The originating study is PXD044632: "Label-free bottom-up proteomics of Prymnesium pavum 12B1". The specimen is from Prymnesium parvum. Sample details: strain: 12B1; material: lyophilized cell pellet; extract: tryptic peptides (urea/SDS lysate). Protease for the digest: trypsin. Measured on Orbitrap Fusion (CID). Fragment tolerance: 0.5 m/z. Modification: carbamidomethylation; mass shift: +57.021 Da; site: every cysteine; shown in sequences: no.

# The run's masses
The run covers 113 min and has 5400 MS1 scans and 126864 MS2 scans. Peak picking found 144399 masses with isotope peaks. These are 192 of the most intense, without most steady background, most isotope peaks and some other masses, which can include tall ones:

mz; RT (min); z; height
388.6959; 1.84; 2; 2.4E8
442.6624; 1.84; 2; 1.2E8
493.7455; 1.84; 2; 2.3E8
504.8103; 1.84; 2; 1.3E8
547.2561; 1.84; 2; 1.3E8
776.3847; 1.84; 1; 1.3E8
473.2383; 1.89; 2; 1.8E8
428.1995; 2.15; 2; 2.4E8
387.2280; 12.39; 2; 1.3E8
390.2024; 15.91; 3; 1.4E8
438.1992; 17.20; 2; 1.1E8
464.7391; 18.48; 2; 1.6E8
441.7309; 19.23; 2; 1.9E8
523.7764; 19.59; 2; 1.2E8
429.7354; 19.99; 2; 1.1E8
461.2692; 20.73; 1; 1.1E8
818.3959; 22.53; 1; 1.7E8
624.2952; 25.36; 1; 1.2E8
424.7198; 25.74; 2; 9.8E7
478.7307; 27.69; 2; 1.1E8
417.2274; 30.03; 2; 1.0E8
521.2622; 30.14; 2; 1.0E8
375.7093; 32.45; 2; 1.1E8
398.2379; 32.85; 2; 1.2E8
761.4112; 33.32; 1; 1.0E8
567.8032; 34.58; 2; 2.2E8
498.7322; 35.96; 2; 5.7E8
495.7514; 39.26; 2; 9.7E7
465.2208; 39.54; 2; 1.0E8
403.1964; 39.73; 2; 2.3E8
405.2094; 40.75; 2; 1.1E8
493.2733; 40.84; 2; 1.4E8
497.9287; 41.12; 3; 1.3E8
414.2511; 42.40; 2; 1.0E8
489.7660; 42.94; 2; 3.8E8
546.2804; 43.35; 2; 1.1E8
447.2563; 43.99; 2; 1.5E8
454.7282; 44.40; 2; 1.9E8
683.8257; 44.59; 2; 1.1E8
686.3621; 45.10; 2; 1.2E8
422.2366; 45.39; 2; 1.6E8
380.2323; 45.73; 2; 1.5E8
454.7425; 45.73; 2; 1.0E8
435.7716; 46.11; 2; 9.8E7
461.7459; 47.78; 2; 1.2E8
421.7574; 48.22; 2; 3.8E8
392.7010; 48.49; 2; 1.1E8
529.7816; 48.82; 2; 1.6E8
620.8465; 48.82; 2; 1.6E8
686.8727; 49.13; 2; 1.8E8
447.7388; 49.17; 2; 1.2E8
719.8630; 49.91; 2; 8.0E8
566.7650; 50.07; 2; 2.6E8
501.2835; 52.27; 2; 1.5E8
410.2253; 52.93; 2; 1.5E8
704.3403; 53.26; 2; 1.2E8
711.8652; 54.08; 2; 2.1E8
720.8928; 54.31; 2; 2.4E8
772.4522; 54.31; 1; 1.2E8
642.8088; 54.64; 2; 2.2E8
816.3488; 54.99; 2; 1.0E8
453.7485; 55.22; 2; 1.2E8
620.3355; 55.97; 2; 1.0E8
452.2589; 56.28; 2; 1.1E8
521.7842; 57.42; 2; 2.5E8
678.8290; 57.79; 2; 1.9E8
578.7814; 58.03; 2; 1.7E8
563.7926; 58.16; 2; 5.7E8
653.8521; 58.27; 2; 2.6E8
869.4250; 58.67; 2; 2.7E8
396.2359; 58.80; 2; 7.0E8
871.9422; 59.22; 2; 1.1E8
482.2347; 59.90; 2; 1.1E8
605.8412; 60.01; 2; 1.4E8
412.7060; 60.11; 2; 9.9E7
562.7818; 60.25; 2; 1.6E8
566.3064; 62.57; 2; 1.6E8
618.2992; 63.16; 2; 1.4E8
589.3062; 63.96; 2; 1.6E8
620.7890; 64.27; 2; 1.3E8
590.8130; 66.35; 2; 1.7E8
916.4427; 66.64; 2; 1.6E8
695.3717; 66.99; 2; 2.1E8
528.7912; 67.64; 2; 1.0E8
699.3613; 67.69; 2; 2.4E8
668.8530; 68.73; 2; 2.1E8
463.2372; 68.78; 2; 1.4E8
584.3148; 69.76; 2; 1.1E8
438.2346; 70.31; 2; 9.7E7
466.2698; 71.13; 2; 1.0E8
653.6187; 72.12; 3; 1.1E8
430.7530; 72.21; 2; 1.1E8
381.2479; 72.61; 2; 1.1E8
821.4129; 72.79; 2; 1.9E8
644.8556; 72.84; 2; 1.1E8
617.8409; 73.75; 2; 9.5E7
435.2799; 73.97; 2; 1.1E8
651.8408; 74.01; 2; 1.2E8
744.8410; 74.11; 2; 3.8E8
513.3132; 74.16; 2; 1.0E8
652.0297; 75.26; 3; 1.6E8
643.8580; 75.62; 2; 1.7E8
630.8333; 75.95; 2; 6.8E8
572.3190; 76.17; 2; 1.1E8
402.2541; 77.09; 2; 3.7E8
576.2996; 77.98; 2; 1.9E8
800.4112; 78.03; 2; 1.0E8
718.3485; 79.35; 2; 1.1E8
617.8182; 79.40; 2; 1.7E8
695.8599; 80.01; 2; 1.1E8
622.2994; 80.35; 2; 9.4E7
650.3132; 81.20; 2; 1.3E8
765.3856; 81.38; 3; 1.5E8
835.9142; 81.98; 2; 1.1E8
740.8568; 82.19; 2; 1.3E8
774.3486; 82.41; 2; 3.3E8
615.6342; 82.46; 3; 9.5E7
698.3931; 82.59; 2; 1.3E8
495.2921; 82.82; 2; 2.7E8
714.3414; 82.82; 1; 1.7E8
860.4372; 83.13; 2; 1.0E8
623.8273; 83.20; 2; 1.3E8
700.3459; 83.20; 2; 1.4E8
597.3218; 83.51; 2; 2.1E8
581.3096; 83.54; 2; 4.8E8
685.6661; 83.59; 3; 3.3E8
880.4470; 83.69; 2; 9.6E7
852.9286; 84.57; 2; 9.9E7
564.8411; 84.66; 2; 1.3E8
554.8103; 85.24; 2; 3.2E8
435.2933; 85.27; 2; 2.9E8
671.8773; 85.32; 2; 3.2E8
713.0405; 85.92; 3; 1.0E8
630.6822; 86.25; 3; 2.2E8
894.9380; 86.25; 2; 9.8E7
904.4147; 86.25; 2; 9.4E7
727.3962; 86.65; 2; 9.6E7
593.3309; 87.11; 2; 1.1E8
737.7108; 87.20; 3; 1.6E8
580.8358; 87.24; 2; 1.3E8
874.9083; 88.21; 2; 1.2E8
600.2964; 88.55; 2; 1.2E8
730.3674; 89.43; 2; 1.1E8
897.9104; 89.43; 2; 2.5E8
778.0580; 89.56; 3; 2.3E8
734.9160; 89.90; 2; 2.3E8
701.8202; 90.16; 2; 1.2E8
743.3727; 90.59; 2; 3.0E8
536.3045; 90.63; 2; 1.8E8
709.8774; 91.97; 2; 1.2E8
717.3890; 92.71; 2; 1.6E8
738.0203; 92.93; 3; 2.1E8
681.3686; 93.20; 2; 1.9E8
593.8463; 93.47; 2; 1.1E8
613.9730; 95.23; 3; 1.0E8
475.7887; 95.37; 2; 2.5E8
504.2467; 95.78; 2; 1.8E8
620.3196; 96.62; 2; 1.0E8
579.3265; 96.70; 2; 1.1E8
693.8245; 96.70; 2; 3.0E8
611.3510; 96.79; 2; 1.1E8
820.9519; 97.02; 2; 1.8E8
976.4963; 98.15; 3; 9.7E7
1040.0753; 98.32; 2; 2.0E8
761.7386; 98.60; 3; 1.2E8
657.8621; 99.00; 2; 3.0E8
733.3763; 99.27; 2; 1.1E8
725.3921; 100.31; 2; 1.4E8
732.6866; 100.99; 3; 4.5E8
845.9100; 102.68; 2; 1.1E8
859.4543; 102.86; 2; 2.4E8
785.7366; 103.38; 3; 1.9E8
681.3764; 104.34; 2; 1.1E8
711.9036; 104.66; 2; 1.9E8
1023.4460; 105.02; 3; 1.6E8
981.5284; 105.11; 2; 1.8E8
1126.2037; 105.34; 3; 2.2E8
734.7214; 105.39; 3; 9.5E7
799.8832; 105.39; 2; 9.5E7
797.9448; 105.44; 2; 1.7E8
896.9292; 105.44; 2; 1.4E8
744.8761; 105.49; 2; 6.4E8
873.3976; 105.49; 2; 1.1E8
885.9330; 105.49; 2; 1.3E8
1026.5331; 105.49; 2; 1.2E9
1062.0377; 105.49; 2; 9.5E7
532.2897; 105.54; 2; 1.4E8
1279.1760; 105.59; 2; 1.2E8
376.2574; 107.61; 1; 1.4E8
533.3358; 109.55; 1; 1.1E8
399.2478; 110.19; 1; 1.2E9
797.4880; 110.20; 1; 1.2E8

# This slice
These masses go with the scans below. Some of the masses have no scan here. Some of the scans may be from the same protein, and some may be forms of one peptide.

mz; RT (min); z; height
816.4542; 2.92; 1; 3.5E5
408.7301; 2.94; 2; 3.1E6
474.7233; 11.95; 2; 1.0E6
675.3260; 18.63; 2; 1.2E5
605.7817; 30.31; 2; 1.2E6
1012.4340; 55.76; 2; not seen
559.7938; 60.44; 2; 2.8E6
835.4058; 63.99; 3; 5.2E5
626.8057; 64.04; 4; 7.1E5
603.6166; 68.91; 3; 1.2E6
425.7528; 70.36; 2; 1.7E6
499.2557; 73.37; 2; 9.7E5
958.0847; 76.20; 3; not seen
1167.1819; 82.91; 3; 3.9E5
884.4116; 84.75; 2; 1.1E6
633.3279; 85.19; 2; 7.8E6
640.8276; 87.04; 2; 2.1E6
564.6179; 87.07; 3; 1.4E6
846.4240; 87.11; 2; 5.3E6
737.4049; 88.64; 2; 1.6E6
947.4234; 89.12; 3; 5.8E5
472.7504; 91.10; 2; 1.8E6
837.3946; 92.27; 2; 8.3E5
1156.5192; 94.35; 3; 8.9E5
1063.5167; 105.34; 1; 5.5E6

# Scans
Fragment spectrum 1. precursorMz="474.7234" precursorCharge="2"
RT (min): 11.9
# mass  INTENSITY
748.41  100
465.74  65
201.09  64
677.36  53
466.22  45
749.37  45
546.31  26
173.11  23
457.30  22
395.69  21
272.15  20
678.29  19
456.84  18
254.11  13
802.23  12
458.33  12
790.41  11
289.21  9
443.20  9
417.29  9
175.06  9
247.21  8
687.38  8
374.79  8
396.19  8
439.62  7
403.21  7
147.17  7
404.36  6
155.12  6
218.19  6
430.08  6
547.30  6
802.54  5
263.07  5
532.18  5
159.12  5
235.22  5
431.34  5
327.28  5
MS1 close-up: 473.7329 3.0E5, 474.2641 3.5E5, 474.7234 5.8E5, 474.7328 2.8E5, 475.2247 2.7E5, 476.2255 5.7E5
Annotation:
748.41: y7
465.74: parent-H2O(2+)
201.09: b2
677.36: y6
749.37: y7 isotope
546.31: y5
173.11: a2
272.15: b3
678.29: y6 isotope
254.11: b3-H2O
802.23: b8
289.21: y3
417.29: y4
374.79: y7(2+)
403.21: b4
147.17: y1
218.19: y2
547.30: y5 isotope
532.18: b5
Proposed peptides:
- AEAMEQAAK (prob. 99%)
From: Malonyl-CoA:ACP transacylase (MAT) domain-containing protein (AB1Y20_004610, A0AB34IYK4)

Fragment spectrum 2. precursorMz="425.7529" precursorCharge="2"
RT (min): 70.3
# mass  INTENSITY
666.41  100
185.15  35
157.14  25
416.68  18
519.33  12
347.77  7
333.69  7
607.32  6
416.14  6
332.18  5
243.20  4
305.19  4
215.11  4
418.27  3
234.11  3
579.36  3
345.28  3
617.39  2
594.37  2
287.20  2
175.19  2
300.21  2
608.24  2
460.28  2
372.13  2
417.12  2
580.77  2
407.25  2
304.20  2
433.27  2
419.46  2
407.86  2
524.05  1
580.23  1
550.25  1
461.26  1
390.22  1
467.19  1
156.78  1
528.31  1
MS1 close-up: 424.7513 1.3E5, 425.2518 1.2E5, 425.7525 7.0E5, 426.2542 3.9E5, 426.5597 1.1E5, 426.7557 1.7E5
Annotation:
666.41: y6
185.15: b2
157.14: a2
416.68: parent-H2O(2+)
519.33: y5
333.69: y6(2+)
332.18: b3
305.19: y3
418.27: y4
234.11: y2
617.39: b6
287.20: y3-H2O
Proposed peptides:
- ALFTLASK (prob. 99%)
From: Malonyl-CoA:ACP transacylase (MAT) domain-containing protein (AB1Y20_004610, A0AB34IYK4)

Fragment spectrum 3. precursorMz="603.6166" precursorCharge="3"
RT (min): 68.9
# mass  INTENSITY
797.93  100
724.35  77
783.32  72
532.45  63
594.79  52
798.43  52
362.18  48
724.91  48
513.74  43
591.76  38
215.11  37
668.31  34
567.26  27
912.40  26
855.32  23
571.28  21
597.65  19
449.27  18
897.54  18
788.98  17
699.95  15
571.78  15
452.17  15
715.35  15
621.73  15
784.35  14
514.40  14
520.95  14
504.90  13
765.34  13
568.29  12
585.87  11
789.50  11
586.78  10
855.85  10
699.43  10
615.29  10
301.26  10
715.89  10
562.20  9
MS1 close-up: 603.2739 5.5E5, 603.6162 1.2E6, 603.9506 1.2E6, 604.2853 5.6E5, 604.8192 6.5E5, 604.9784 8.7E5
Annotation:
797.93: y13(2+)
724.35: y12(2+)
783.32: y6
532.45: y13(3+)
798.43: b7
362.18: b3
513.74: b9(2+)
215.11: b2
668.31: y5
567.26: y4
912.40: y7
855.32: y14(2+)
571.28: b10(2+)
597.65: parent-H2O(3+)
449.27: b8(2+)
897.54: b8
788.98: y13-H2O(2+)
452.17: y3
715.35: y12-H2O(2+)
621.73: b11(2+)
784.35: y6 isotope
504.90: b9-H2O(2+)
765.34: y6-H2O
568.29: y4 isotope
Proposed peptides:
- VDFPKPNVEDTDNYR (prob. 99%)
From: Amine oxidase (AB1Y20_001059, A0AB34KAK0)

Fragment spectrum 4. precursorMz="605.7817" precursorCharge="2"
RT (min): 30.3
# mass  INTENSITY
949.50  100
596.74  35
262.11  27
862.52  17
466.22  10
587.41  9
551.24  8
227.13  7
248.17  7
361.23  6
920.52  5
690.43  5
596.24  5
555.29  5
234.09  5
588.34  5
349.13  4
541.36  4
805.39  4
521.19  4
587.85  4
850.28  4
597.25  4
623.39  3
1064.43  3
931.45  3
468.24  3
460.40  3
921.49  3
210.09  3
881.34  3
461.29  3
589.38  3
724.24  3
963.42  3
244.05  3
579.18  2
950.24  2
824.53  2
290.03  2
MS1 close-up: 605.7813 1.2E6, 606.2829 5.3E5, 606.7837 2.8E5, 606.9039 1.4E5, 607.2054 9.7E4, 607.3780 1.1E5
Annotation:
949.50: y9
596.74: parent-H2O(2+)
262.11: b2
862.52: y8
466.22: y9-H2O(2+)
248.17: y2
361.23: y3
690.43: y6
555.29: y10(2+)
234.09: a2
349.13: b3
805.39: y7
521.19: b5
850.28: b8
1064.43: b10
931.45: y9-H2O
460.40: y4
963.42: b9
244.05: b2-H2O
Proposed peptides:
- TCSGDTEVLTK (prob. 99%)
From: Malonyl-CoA:ACP transacylase (MAT) domain-containing protein (AB1Y20_004610, A0AB34IYK4)

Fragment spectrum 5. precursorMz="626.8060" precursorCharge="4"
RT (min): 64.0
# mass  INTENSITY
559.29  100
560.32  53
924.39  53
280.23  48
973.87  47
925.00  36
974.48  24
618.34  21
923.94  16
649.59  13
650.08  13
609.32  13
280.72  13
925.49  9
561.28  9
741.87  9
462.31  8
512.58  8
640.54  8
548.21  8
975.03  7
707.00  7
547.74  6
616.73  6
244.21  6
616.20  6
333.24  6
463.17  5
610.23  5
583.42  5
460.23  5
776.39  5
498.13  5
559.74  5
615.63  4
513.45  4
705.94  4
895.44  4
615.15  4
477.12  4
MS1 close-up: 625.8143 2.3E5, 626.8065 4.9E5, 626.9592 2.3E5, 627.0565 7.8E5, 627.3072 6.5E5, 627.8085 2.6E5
Annotation:
559.29: y5
924.39: b18(2+)
280.23: y5(2+)
973.87: b19(2+)
649.59: b19(3+)
741.87: y14(2+)
462.31: y4
547.74: b11(2+)
333.24: y3
498.13: b5-H2O
705.94: y13(2+)
895.44: b17(2+)
Proposed peptides:
- AADEEAHEVAAGQKPWVGVPESAR (prob. 90%)
From: Malonyl-CoA:ACP transacylase (MAT) domain-containing protein (AB1Y20_004610, A0AB34IYK4)

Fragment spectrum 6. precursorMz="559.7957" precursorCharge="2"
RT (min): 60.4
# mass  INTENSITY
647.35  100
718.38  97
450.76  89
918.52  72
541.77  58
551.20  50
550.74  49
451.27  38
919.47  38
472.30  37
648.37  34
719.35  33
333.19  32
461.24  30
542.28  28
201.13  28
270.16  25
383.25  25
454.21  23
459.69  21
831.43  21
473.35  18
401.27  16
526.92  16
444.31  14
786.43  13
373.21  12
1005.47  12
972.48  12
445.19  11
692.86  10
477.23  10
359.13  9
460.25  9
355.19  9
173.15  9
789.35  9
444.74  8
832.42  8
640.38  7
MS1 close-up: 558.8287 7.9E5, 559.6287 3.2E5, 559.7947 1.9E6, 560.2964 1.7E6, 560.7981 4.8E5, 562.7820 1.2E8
Annotation:
647.35: y5
718.38: y6
918.52: y8
551.20: parent-H2O(2+)
919.47: y8 isotope
472.30: b5
648.37: y5 isotope
719.35: y6 isotope
333.19: y3
461.24: y4
201.13: b2
270.16: b3-H2O
383.25: b4-H2O
454.21: b5-H2O
459.69: y8(2+)
831.43: y7
401.27: b4
444.31: a5 or y4-NH3
786.43: b7
373.21: a4
1005.47: y9
972.48: b9
173.15: a2
832.42: y7 isotope
640.38: b6-H2O
Proposed peptides:
- LSSLAWQGEK (prob. 90%)
From: Amine oxidase (AB1Y20_001059, A0AB34KAK0)

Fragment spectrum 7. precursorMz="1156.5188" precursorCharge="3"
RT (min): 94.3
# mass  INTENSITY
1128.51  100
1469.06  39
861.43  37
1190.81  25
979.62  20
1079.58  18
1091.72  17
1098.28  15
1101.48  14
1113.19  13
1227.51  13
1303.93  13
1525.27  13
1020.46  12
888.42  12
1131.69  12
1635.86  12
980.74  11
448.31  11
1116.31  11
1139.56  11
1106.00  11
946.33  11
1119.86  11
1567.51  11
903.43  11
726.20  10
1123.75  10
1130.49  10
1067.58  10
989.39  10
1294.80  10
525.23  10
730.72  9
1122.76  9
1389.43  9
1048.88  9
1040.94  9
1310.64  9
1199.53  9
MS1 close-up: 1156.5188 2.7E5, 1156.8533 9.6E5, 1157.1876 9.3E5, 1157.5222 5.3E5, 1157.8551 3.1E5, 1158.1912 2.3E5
Annotation:
1128.51: y12
1469.06: b27(2+)
861.43: y9
1113.19: y32(3+)
1303.93: b24(2+)
1139.56: y23(2+)
946.33: b8
1119.86: b20(2+)
1567.51: b29(2+)
1130.49: y23-H2O(2+)
1389.43: b12
Proposed peptides:
- MGMDLLREEDAQQFDGESDATPAVSKDPVSASA (prob. 90%)
From: Amine oxidase (AB1Y20_001059, A0AB34KAK0)

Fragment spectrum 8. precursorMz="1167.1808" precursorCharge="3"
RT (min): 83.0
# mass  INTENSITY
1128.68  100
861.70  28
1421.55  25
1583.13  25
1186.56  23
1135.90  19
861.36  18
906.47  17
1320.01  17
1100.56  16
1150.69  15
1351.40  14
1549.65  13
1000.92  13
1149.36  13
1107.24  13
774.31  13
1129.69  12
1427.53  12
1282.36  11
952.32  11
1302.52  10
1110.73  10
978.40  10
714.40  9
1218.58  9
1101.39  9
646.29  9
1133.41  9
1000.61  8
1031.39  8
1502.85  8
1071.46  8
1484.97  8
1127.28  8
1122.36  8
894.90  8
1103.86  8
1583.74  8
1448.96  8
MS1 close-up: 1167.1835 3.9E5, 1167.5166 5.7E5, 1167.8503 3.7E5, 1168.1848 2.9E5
Compared with scan 7, this peptide measures about 31.99 Da heavier. Shared peaks include that scan's y9 and y12. Shifted by that mass, divided by the ion's charge: that scan's b8 to 978.40, b12 to 1421.55, b20(2+) to 1135.90, b24(2+) to 1320.01, b27(2+) to 1484.97.
Annotation:
1128.68: y12
1421.55: b12
1583.13: b29(2+)
1186.56: b21(2+)
1135.90: b20(2+)
861.36: y9
906.47: b15(2+)
1320.01: b24(2+)
1100.56: b19(2+)
1549.65: b13
774.31: y8
1129.69: y12 isotope
1427.53: b26(2+)
952.32: b26(3+)
978.40: b8
646.29: y7
1484.97: b27(2+)
1103.86: y22(2+)
Proposed peptides:
- M(ox)GM(ox)DLLREEDAQQFDGESDATPAVSKDPVSASA (prob. 99%)
From: Amine oxidase (AB1Y20_001059, A0AB34KAK0)

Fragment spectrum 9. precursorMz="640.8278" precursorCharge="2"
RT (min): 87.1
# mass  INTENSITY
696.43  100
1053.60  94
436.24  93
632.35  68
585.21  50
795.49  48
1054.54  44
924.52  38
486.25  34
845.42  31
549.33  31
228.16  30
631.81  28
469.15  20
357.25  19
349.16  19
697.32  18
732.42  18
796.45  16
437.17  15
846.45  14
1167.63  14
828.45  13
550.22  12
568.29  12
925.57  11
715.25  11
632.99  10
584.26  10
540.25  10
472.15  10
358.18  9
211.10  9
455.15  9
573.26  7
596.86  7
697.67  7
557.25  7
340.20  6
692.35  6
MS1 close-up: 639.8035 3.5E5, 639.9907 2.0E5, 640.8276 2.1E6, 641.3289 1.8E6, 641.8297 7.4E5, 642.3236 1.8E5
Annotation:
696.43: y6
1053.60: y9
436.24: y4
585.21: b5
795.49: y7
1054.54: y9 isotope
924.52: y8
486.25: b4
845.42: b7
549.33: y5
228.16: b2
631.81: parent-H2O(2+)
469.15: b4-NH3
357.25: b3
349.16: y3
697.32: y6 isotope
732.42: b6
796.45: y7 isotope
437.17: y4 isotope
846.45: b7 isotope
1167.63: y10
828.45: b7-NH3
550.22: y5 isotope
568.29: b5-NH3
925.57: y8 isotope
584.26: y10(2+)
211.10: b2-NH3
557.25: a5
340.20: b3-NH3
Proposed peptides:
- INEEVFISMAK (prob. 99%)
From: Amine oxidase (AB1Y20_001059, A0AB34KAK0)

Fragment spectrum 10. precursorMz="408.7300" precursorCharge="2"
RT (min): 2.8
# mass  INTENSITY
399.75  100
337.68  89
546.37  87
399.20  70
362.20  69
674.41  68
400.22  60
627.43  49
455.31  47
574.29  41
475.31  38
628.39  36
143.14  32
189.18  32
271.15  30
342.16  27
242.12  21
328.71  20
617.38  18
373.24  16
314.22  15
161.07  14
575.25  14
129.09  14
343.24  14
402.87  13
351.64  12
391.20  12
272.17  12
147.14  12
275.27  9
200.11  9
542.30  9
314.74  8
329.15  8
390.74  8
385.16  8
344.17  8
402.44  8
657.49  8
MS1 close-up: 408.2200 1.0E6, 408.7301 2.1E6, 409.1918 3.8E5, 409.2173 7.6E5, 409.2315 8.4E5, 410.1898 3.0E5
Annotation:
399.75: parent-H2O(2+)
337.68: y6(2+)
546.37: y5
362.20: y3
674.41: y6
455.31: b5
475.31: y4
143.14: b2
271.15: b3
342.16: b4
373.24: y7(2+)
314.22: a4
129.09: y1-H2O
147.14: y1
275.27: y2
542.30: b6
657.49: y6-NH3
Proposed peptides:
- AAQALSQK (prob. 99%)
From: Amine oxidase (AB1Y20_001059, A0AB34KAK0)

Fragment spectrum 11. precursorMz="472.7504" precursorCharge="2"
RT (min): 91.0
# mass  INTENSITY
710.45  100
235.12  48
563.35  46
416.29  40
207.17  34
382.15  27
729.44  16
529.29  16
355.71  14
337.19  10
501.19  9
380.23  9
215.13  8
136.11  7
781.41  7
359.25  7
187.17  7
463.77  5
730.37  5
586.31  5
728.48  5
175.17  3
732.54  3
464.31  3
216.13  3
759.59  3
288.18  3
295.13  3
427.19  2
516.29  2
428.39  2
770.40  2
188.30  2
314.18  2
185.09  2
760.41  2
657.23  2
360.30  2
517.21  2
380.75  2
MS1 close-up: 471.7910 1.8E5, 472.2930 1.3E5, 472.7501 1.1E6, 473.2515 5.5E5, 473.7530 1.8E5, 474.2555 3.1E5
Annotation:
416.29: y3
529.29: b5 or y4
501.19: a5
463.77: parent-H2O(2+)
175.17: y1
288.18: y2
770.40: b7
185.09: b2
657.23: b6
Proposed peptides:
- (ac)-AACALQLR (prob. 60%)
- anything else (prob. 40%)
From: Uncharacterized protein (AB1Y20_000984, A0AB34K9K7), if the peptide is right

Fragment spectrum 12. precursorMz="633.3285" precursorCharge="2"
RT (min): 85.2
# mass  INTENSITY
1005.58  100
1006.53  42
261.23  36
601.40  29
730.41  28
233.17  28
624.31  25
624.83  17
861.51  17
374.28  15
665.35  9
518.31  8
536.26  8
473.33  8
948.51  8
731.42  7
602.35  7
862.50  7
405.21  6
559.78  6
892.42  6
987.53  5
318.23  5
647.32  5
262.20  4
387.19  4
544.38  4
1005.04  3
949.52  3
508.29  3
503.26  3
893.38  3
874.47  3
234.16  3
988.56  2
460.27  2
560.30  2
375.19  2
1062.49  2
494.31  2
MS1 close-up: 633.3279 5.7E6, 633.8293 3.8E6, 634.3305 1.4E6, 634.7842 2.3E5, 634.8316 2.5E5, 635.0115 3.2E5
Annotation:
1005.58: y11
1006.53: y11 isotope
261.23: y3 or b2
601.40: y7
730.41: y8
233.17: a2
624.31: parent-H2O(2+)
861.51: y9
374.28: y4
665.35: b6
518.31: b5-H2O
536.26: b5
473.33: y5
948.51: y10
731.42: y8 isotope
602.35: y7 isotope
862.50: y9 isotope
405.21: b4
559.78: y12(2+)
892.42: b9
318.23: b3
647.32: b6-H2O
387.19: b4-H2O
544.38: y6
949.52: y10 isotope
508.29: a5
503.26: y11(2+)
893.38: b9 isotope
874.47: b9-H2O
375.19: y4 isotope
1062.49: b11
Proposed peptides:
- FLGSMEGAVLGGK (prob. 99%)
From: Amine oxidase (AB1Y20_001059, A0AB34KAK0)

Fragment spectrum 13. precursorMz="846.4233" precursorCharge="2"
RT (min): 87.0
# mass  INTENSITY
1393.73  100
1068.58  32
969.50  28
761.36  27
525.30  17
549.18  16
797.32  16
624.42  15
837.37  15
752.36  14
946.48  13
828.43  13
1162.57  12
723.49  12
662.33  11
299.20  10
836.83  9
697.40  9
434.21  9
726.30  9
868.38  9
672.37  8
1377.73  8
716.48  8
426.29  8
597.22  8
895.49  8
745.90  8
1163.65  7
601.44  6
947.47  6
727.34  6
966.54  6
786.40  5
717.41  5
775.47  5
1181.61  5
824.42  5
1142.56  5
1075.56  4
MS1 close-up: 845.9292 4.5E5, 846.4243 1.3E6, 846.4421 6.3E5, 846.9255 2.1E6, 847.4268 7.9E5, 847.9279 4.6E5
Annotation:
1393.73: y13
1068.58: y10
969.50: y9
761.36: y14(2+)
797.32: y7
624.42: b6
837.37: parent-H2O(2+)
723.49: b7
299.20: b3
697.40: y13(2+)
726.30: y6
868.38: y8
597.22: y5
895.49: b9
966.54: b10
1181.61: y11
824.42: b8
Proposed peptides:
- AVQPDIVTAAESYEAK (prob. 99%)
From: Amine oxidase (AB1Y20_001059, A0AB34KAK0)

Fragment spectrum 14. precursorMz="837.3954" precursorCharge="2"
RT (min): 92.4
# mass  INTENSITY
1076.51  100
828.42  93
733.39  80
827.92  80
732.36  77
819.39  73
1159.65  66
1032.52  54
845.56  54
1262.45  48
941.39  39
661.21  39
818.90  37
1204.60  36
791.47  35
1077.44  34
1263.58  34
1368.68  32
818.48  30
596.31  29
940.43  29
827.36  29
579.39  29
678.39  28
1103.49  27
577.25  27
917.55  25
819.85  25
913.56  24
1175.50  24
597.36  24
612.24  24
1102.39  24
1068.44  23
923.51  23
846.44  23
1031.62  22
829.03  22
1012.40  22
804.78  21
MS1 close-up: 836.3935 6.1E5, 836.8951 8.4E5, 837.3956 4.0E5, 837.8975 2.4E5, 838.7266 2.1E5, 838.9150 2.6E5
Annotation:
1076.51: y9
827.92: parent-H2O(2+)
1262.45: y11
1263.58: y11 isotope
596.31: y5
913.56: y8
1175.50: y10
Proposed peptides:
- SPLLSVYADMSTTCK as its M+1 isotope (prob. 90%)
From: Amine oxidase (AB1Y20_001059, A0AB34KAK0)

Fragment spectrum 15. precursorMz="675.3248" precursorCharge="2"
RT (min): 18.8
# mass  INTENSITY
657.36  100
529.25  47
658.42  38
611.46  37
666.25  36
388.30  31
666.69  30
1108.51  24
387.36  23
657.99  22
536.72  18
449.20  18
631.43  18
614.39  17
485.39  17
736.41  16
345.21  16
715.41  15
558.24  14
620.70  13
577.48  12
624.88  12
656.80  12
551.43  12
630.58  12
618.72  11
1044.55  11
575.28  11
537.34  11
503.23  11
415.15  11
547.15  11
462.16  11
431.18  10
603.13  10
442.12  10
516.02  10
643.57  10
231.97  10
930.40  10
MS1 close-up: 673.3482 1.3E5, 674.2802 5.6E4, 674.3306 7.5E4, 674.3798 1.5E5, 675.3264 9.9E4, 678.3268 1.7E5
Annotation:
666.25: parent-H2O(2+)
1108.51: y11
614.39: b5
485.39: b4
736.41: y8
715.41: b6
1044.55: b10-NH3
930.40: b9
Proposed peptides:
- LKQDETSGAMGGR (prob. 99%)
From: Protein unc-45 homolog B (AB1Y20_006774, A0AB34IYR1)

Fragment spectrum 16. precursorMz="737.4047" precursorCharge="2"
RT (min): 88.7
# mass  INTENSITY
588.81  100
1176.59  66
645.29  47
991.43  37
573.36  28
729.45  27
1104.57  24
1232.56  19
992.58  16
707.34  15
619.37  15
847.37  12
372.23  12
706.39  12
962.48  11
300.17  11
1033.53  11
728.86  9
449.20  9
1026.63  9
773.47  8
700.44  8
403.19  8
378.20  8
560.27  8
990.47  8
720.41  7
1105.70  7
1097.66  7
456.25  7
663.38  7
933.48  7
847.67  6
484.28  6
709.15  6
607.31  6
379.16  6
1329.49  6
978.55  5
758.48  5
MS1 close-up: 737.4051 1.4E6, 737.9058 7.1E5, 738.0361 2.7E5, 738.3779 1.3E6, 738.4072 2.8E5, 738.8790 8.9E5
Annotation:
619.37: y6
706.39: y7
449.20: y4
378.20: y3
990.47: y11
456.25: a5
933.48: y10
484.28: b5
Proposed peptides:
- SVAIIGGGLSGLACAK (prob. 90%)
From: Amine oxidase (AB1Y20_001059, A0AB34KAK0)

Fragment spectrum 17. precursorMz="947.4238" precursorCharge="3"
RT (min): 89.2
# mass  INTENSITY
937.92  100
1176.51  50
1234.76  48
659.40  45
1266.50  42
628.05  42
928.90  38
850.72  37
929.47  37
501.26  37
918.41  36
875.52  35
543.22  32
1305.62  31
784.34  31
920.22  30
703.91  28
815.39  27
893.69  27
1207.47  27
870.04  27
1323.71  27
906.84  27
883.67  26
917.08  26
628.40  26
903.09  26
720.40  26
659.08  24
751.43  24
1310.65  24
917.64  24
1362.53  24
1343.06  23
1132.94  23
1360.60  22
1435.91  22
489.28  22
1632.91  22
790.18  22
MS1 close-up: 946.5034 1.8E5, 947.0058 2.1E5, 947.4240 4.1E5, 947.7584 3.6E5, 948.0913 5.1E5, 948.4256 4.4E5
Annotation:
1176.51: y12
929.47: b8-NH3
501.26: y5
875.52: y9
1323.71: y13
883.67: y17(2+)
790.18: y15(2+)
Proposed peptides:
- MGMDLLREEDAQQFDGESDATPAVSK (prob. 90%)
From: Amine oxidase (AB1Y20_001059, A0AB34KAK0)

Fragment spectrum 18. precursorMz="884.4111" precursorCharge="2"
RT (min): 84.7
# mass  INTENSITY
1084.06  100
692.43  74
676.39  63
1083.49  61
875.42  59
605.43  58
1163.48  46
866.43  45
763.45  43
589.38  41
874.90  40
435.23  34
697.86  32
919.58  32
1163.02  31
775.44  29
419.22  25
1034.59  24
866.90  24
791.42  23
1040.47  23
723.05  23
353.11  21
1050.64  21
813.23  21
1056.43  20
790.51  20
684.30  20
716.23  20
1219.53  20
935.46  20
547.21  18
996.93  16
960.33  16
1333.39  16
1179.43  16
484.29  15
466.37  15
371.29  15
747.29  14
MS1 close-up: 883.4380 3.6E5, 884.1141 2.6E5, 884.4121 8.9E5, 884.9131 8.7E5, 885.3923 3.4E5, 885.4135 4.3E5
Annotation:
692.43: y6
875.42: parent-H2O(2+)
605.43: y5
1163.48: b11
763.45: y14(2+)
589.38: b5
435.23: y3
697.86: y13(2+)
791.42: y7
1050.64: y10
935.46: y9
960.33: b9-NH3
1333.39: b13
1179.43: y11
Proposed peptides:
- EIMTNEDGSVSGLLM(ox)R (prob. 55%)
- EIM(ox)TNEDGSVSGLLMR (prob. 45%)
Positional isomers that this scan does not fully resolve.
From: Amine oxidase (AB1Y20_001059, A0AB34KAK0)

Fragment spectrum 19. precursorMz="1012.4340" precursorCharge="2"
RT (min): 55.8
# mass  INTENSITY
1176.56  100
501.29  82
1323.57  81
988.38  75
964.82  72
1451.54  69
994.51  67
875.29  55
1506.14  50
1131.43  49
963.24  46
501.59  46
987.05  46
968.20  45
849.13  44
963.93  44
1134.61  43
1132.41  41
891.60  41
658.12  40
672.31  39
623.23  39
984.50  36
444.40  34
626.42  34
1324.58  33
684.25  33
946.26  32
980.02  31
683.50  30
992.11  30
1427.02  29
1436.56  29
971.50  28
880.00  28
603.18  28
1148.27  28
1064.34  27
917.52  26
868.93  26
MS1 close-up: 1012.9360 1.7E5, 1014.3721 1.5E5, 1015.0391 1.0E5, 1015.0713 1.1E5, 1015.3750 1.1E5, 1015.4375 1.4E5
Compared with scan 17, this peptide measures about 816.40 Da lighter. Shared peaks include scan 17's y5, y9, y12 and y13.
Annotation:
1176.56: y12
501.29: y5
1323.57: y13
1451.54: y14
875.29: y9
1131.43: b10-H2O
963.24: b8
1132.41: b10-H2O isotope
1324.58: y13 isotope
684.25: b6-NH3
946.26: b8-NH3
Proposed peptides:
- EEDAQQFDGESDATPAVSK (prob. 90%)
From: Amine oxidase (AB1Y20_001059, A0AB34KAK0)

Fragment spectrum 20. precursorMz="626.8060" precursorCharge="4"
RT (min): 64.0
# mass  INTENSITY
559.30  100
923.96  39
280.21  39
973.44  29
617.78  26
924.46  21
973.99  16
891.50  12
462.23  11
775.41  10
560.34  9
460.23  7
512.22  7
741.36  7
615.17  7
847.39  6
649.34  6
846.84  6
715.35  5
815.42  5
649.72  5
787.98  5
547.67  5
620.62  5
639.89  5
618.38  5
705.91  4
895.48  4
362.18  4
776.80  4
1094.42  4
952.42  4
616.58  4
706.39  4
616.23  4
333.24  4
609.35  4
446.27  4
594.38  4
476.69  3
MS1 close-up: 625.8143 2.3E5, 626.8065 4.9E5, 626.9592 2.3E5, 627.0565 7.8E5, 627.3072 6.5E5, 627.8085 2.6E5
Same precursor as scan 5 and at about the same time. Shared peaks include scan 5's b17(2+), b18(2+), b19(2+), y3, y4, y5, y5(2+) and y13(2+).
Annotation:
559.30: y5
923.96: b18(2+)
280.21: y5(2+)
973.44: b19(2+)
462.23: y4
560.34: y5 isotope
741.36: y14(2+)
715.35: y7
705.91: y13(2+)
895.48: b17(2+)
1094.42: b11
952.42: b9
333.24: y3
476.69: b9(2+)
Proposed peptides:
- AADEEAHEVAAGQKPWVGVPESAR (prob. 99%)
From: Malonyl-CoA:ACP transacylase (MAT) domain-containing protein (AB1Y20_004610, A0AB34IYK4)

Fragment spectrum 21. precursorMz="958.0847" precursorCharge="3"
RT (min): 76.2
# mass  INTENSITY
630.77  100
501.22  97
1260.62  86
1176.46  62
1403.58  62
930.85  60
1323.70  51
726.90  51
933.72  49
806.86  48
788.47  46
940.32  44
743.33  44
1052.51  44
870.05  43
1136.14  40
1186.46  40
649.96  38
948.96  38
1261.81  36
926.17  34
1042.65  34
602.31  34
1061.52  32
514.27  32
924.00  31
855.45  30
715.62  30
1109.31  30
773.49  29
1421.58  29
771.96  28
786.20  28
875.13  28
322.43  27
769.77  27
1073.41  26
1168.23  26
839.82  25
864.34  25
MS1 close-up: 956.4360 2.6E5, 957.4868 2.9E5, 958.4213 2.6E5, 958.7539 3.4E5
Relative to scan 17, the neutral mass is about 31.98 Da heavier. The peaks in common include that scan's y5, y12 and y13.
Annotation:
501.22: y5
1176.46: y12
1403.58: b12-H2O
1323.70: y13
788.47: y8
1136.14: b20(2+)
1186.46: b21(2+)
602.31: y6
1061.52: y11
1421.58: b12
839.82: b14-H2O(2+)
Proposed peptides:
- M(ox)GM(ox)DLLREEDAQQFDGESDATPAVSK (prob. 90%)
From: Amine oxidase (AB1Y20_001059, A0AB34KAK0)

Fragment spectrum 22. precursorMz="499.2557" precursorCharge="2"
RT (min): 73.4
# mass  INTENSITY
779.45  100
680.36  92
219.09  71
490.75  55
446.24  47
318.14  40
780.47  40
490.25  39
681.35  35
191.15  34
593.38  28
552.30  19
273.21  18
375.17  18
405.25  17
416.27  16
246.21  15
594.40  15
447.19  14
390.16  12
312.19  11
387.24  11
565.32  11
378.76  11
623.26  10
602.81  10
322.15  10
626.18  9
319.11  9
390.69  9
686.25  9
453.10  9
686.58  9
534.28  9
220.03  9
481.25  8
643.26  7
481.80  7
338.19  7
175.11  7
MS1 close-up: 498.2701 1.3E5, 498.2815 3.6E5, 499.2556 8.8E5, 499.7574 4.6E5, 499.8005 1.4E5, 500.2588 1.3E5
Annotation:
779.45: y7
680.36: y6
219.09: b2
490.75: parent-H2O(2+)
446.24: y4
318.14: b3
780.47: y7 isotope
681.35: y6 isotope
191.15: a2
593.38: y5
552.30: b5
375.17: y3
405.25: b4
246.21: y2
447.19: y4 isotope
390.16: y7(2+)
387.24: b4-H2O
623.26: b6
534.28: b5-H2O
175.11: y1
Proposed peptides:
- FAVSFAEAR (prob. 99%)
From: Uncharacterized protein (AB1Y20_004304, A0AB34IXB1)

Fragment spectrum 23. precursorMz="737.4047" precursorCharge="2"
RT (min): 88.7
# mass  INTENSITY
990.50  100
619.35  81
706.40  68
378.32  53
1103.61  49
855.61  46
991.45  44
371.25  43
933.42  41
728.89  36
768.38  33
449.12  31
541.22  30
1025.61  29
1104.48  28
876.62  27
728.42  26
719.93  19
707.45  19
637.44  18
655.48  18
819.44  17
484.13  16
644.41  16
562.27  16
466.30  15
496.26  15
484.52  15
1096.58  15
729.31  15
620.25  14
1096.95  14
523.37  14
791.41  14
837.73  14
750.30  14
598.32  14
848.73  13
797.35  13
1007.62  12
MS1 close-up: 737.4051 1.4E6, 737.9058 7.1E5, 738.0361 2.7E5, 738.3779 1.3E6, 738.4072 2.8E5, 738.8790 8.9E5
Same precursor as scan 16 and at about the same time. Recurring here: scan 16's b5, y3, y4, y6, y7, y10 and y11.
Annotation:
990.50: y11
619.35: y6
706.40: y7
378.32: y3
1103.61: y12
855.61: b10
991.45: y11 isotope
371.25: b4
933.42: y10
768.38: b9
449.12: y4
541.22: b6
1025.61: b12
1104.48: y12 isotope
876.62: y9
728.42: parent-H2O(2+)
707.45: y7 isotope
637.44: b8-H2O
655.48: b8
819.44: y8
484.13: b5
644.41: y14(2+)
562.27: y5
466.30: b5-H2O
1096.58: b13
620.25: y6 isotope
523.37: b6-H2O
598.32: b7
1007.62: b12-H2O
Proposed peptides:
- SVAIIGGGLSGLACAK (prob. 99%)
From: Amine oxidase (AB1Y20_001059, A0AB34KAK0)

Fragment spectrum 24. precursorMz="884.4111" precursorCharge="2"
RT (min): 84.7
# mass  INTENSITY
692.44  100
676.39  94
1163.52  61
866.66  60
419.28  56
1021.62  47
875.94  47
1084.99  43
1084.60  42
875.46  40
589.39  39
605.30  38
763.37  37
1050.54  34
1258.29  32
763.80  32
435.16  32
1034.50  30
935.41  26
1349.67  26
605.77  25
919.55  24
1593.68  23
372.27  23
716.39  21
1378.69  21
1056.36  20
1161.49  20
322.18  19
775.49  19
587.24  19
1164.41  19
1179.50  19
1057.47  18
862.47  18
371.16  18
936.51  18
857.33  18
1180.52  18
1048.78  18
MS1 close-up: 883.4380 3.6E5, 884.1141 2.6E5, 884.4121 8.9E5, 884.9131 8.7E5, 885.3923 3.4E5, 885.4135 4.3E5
Annotation:
676.39: y6
1163.52: y11
419.28: y3
875.46: parent-H2O(2+)
589.39: y5
605.30: b5
763.37: y14(2+)
1034.50: y10
1349.67: b13
919.55: y9
1593.68: b15
372.27: b3-H2O
716.39: b6-H2O
1378.69: y13
1161.49: b11-H2O
775.49: y7
587.24: b5-H2O
1164.41: y11 isotope
1179.50: b11
862.47: y8
Proposed peptides:
- EIM(ox)TNEDGSVSGLLMR (prob. 99%)
From: Amine oxidase (AB1Y20_001059, A0AB34KAK0)

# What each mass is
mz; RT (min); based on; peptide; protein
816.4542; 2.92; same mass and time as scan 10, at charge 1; AAQALSQK; Amine oxidase (A0AB34KAK0)
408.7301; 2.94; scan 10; AAQALSQK; Amine oxidase (A0AB34KAK0)
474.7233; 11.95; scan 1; AEAMEQAAK; Malonyl-CoA:ACP transacylase (MAT) domain-containing protein (A0AB34IYK4)
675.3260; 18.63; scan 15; LKQDETSGAMGGR; Protein unc-45 homolog B (A0AB34IYR1)
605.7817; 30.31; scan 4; TCSGDTEVLTK; Malonyl-CoA:ACP transacylase (MAT) domain-containing protein (A0AB34IYK4)
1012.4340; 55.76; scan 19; EEDAQQFDGESDATPAVSK; Amine oxidase (A0AB34KAK0)
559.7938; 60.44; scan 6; LSSLAWQGEK; Amine oxidase (A0AB34KAK0)
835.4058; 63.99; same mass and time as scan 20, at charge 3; AADEEAHEVAAGQKPWVGVPESAR; Malonyl-CoA:ACP transacylase (MAT) domain-containing protein (A0AB34IYK4)
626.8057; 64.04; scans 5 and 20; AADEEAHEVAAGQKPWVGVPESAR; Malonyl-CoA:ACP transacylase (MAT) domain-containing protein (A0AB34IYK4)
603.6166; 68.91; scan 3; VDFPKPNVEDTDNYR; Amine oxidase (A0AB34KAK0)
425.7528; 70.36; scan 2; ALFTLASK; Malonyl-CoA:ACP transacylase (MAT) domain-containing protein (A0AB34IYK4)
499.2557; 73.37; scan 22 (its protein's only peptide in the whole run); FAVSFAEAR; Uncharacterized protein (A0AB34IXB1) (rests on one peptide)
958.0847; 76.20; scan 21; M(ox)GM(ox)DLLREEDAQQFDGESDATPAVSK; Amine oxidase (A0AB34KAK0)
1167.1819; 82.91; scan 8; M(ox)GM(ox)DLLREEDAQQFDGESDATPAVSKDPVSASA; Amine oxidase (A0AB34KAK0)
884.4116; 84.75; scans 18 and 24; EIM(ox)TNEDGSVSGLLMR; Amine oxidase (A0AB34KAK0)
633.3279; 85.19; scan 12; FLGSMEGAVLGGK; Amine oxidase (A0AB34KAK0)
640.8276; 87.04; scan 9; INEEVFISMAK; Amine oxidase (A0AB34KAK0)
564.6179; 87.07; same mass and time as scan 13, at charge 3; AVQPDIVTAAESYEAK; Amine oxidase (A0AB34KAK0)
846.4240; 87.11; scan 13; AVQPDIVTAAESYEAK; Amine oxidase (A0AB34KAK0)
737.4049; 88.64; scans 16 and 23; SVAIIGGGLSGLACAK; Amine oxidase (A0AB34KAK0)
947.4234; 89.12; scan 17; MGMDLLREEDAQQFDGESDATPAVSK; Amine oxidase (A0AB34KAK0)
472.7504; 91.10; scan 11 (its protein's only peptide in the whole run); (ac)-AACALQLR (uncertain); Uncharacterized protein (A0AB34K9K7), if the peptide is right (rests on one peptide)
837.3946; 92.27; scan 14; SPLLSVYADMSTTCK as its M+1 isotope; Amine oxidase (A0AB34KAK0)
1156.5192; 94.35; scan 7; MGMDLLREEDAQQFDGESDATPAVSKDPVSASA; Amine oxidase (A0AB34KAK0)
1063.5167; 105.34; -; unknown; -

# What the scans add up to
- Scans 1, 2, 4, 5 and 20: 4 peptides of Malonyl-CoA:ACP transacylase (MAT) domain-containing protein (AB1Y20_004610, A0AB34IYK4). These scans cover residues 207-230, 258-265, 348-356 and 402-412 of its 536 residues.
- Scans 3, 6, 7, 8, 9, 10, 12, 13, 14, 16, 17, 18, 19, 21, 23 and 24: 12 peptides of Amine oxidase (AB1Y20_001059, A0AB34KAK0). These scans cover residues 38-70, 72-87, 235-245, 310-325, 391-405, 520-532, 552-567 and 589-621 of its 621 residues.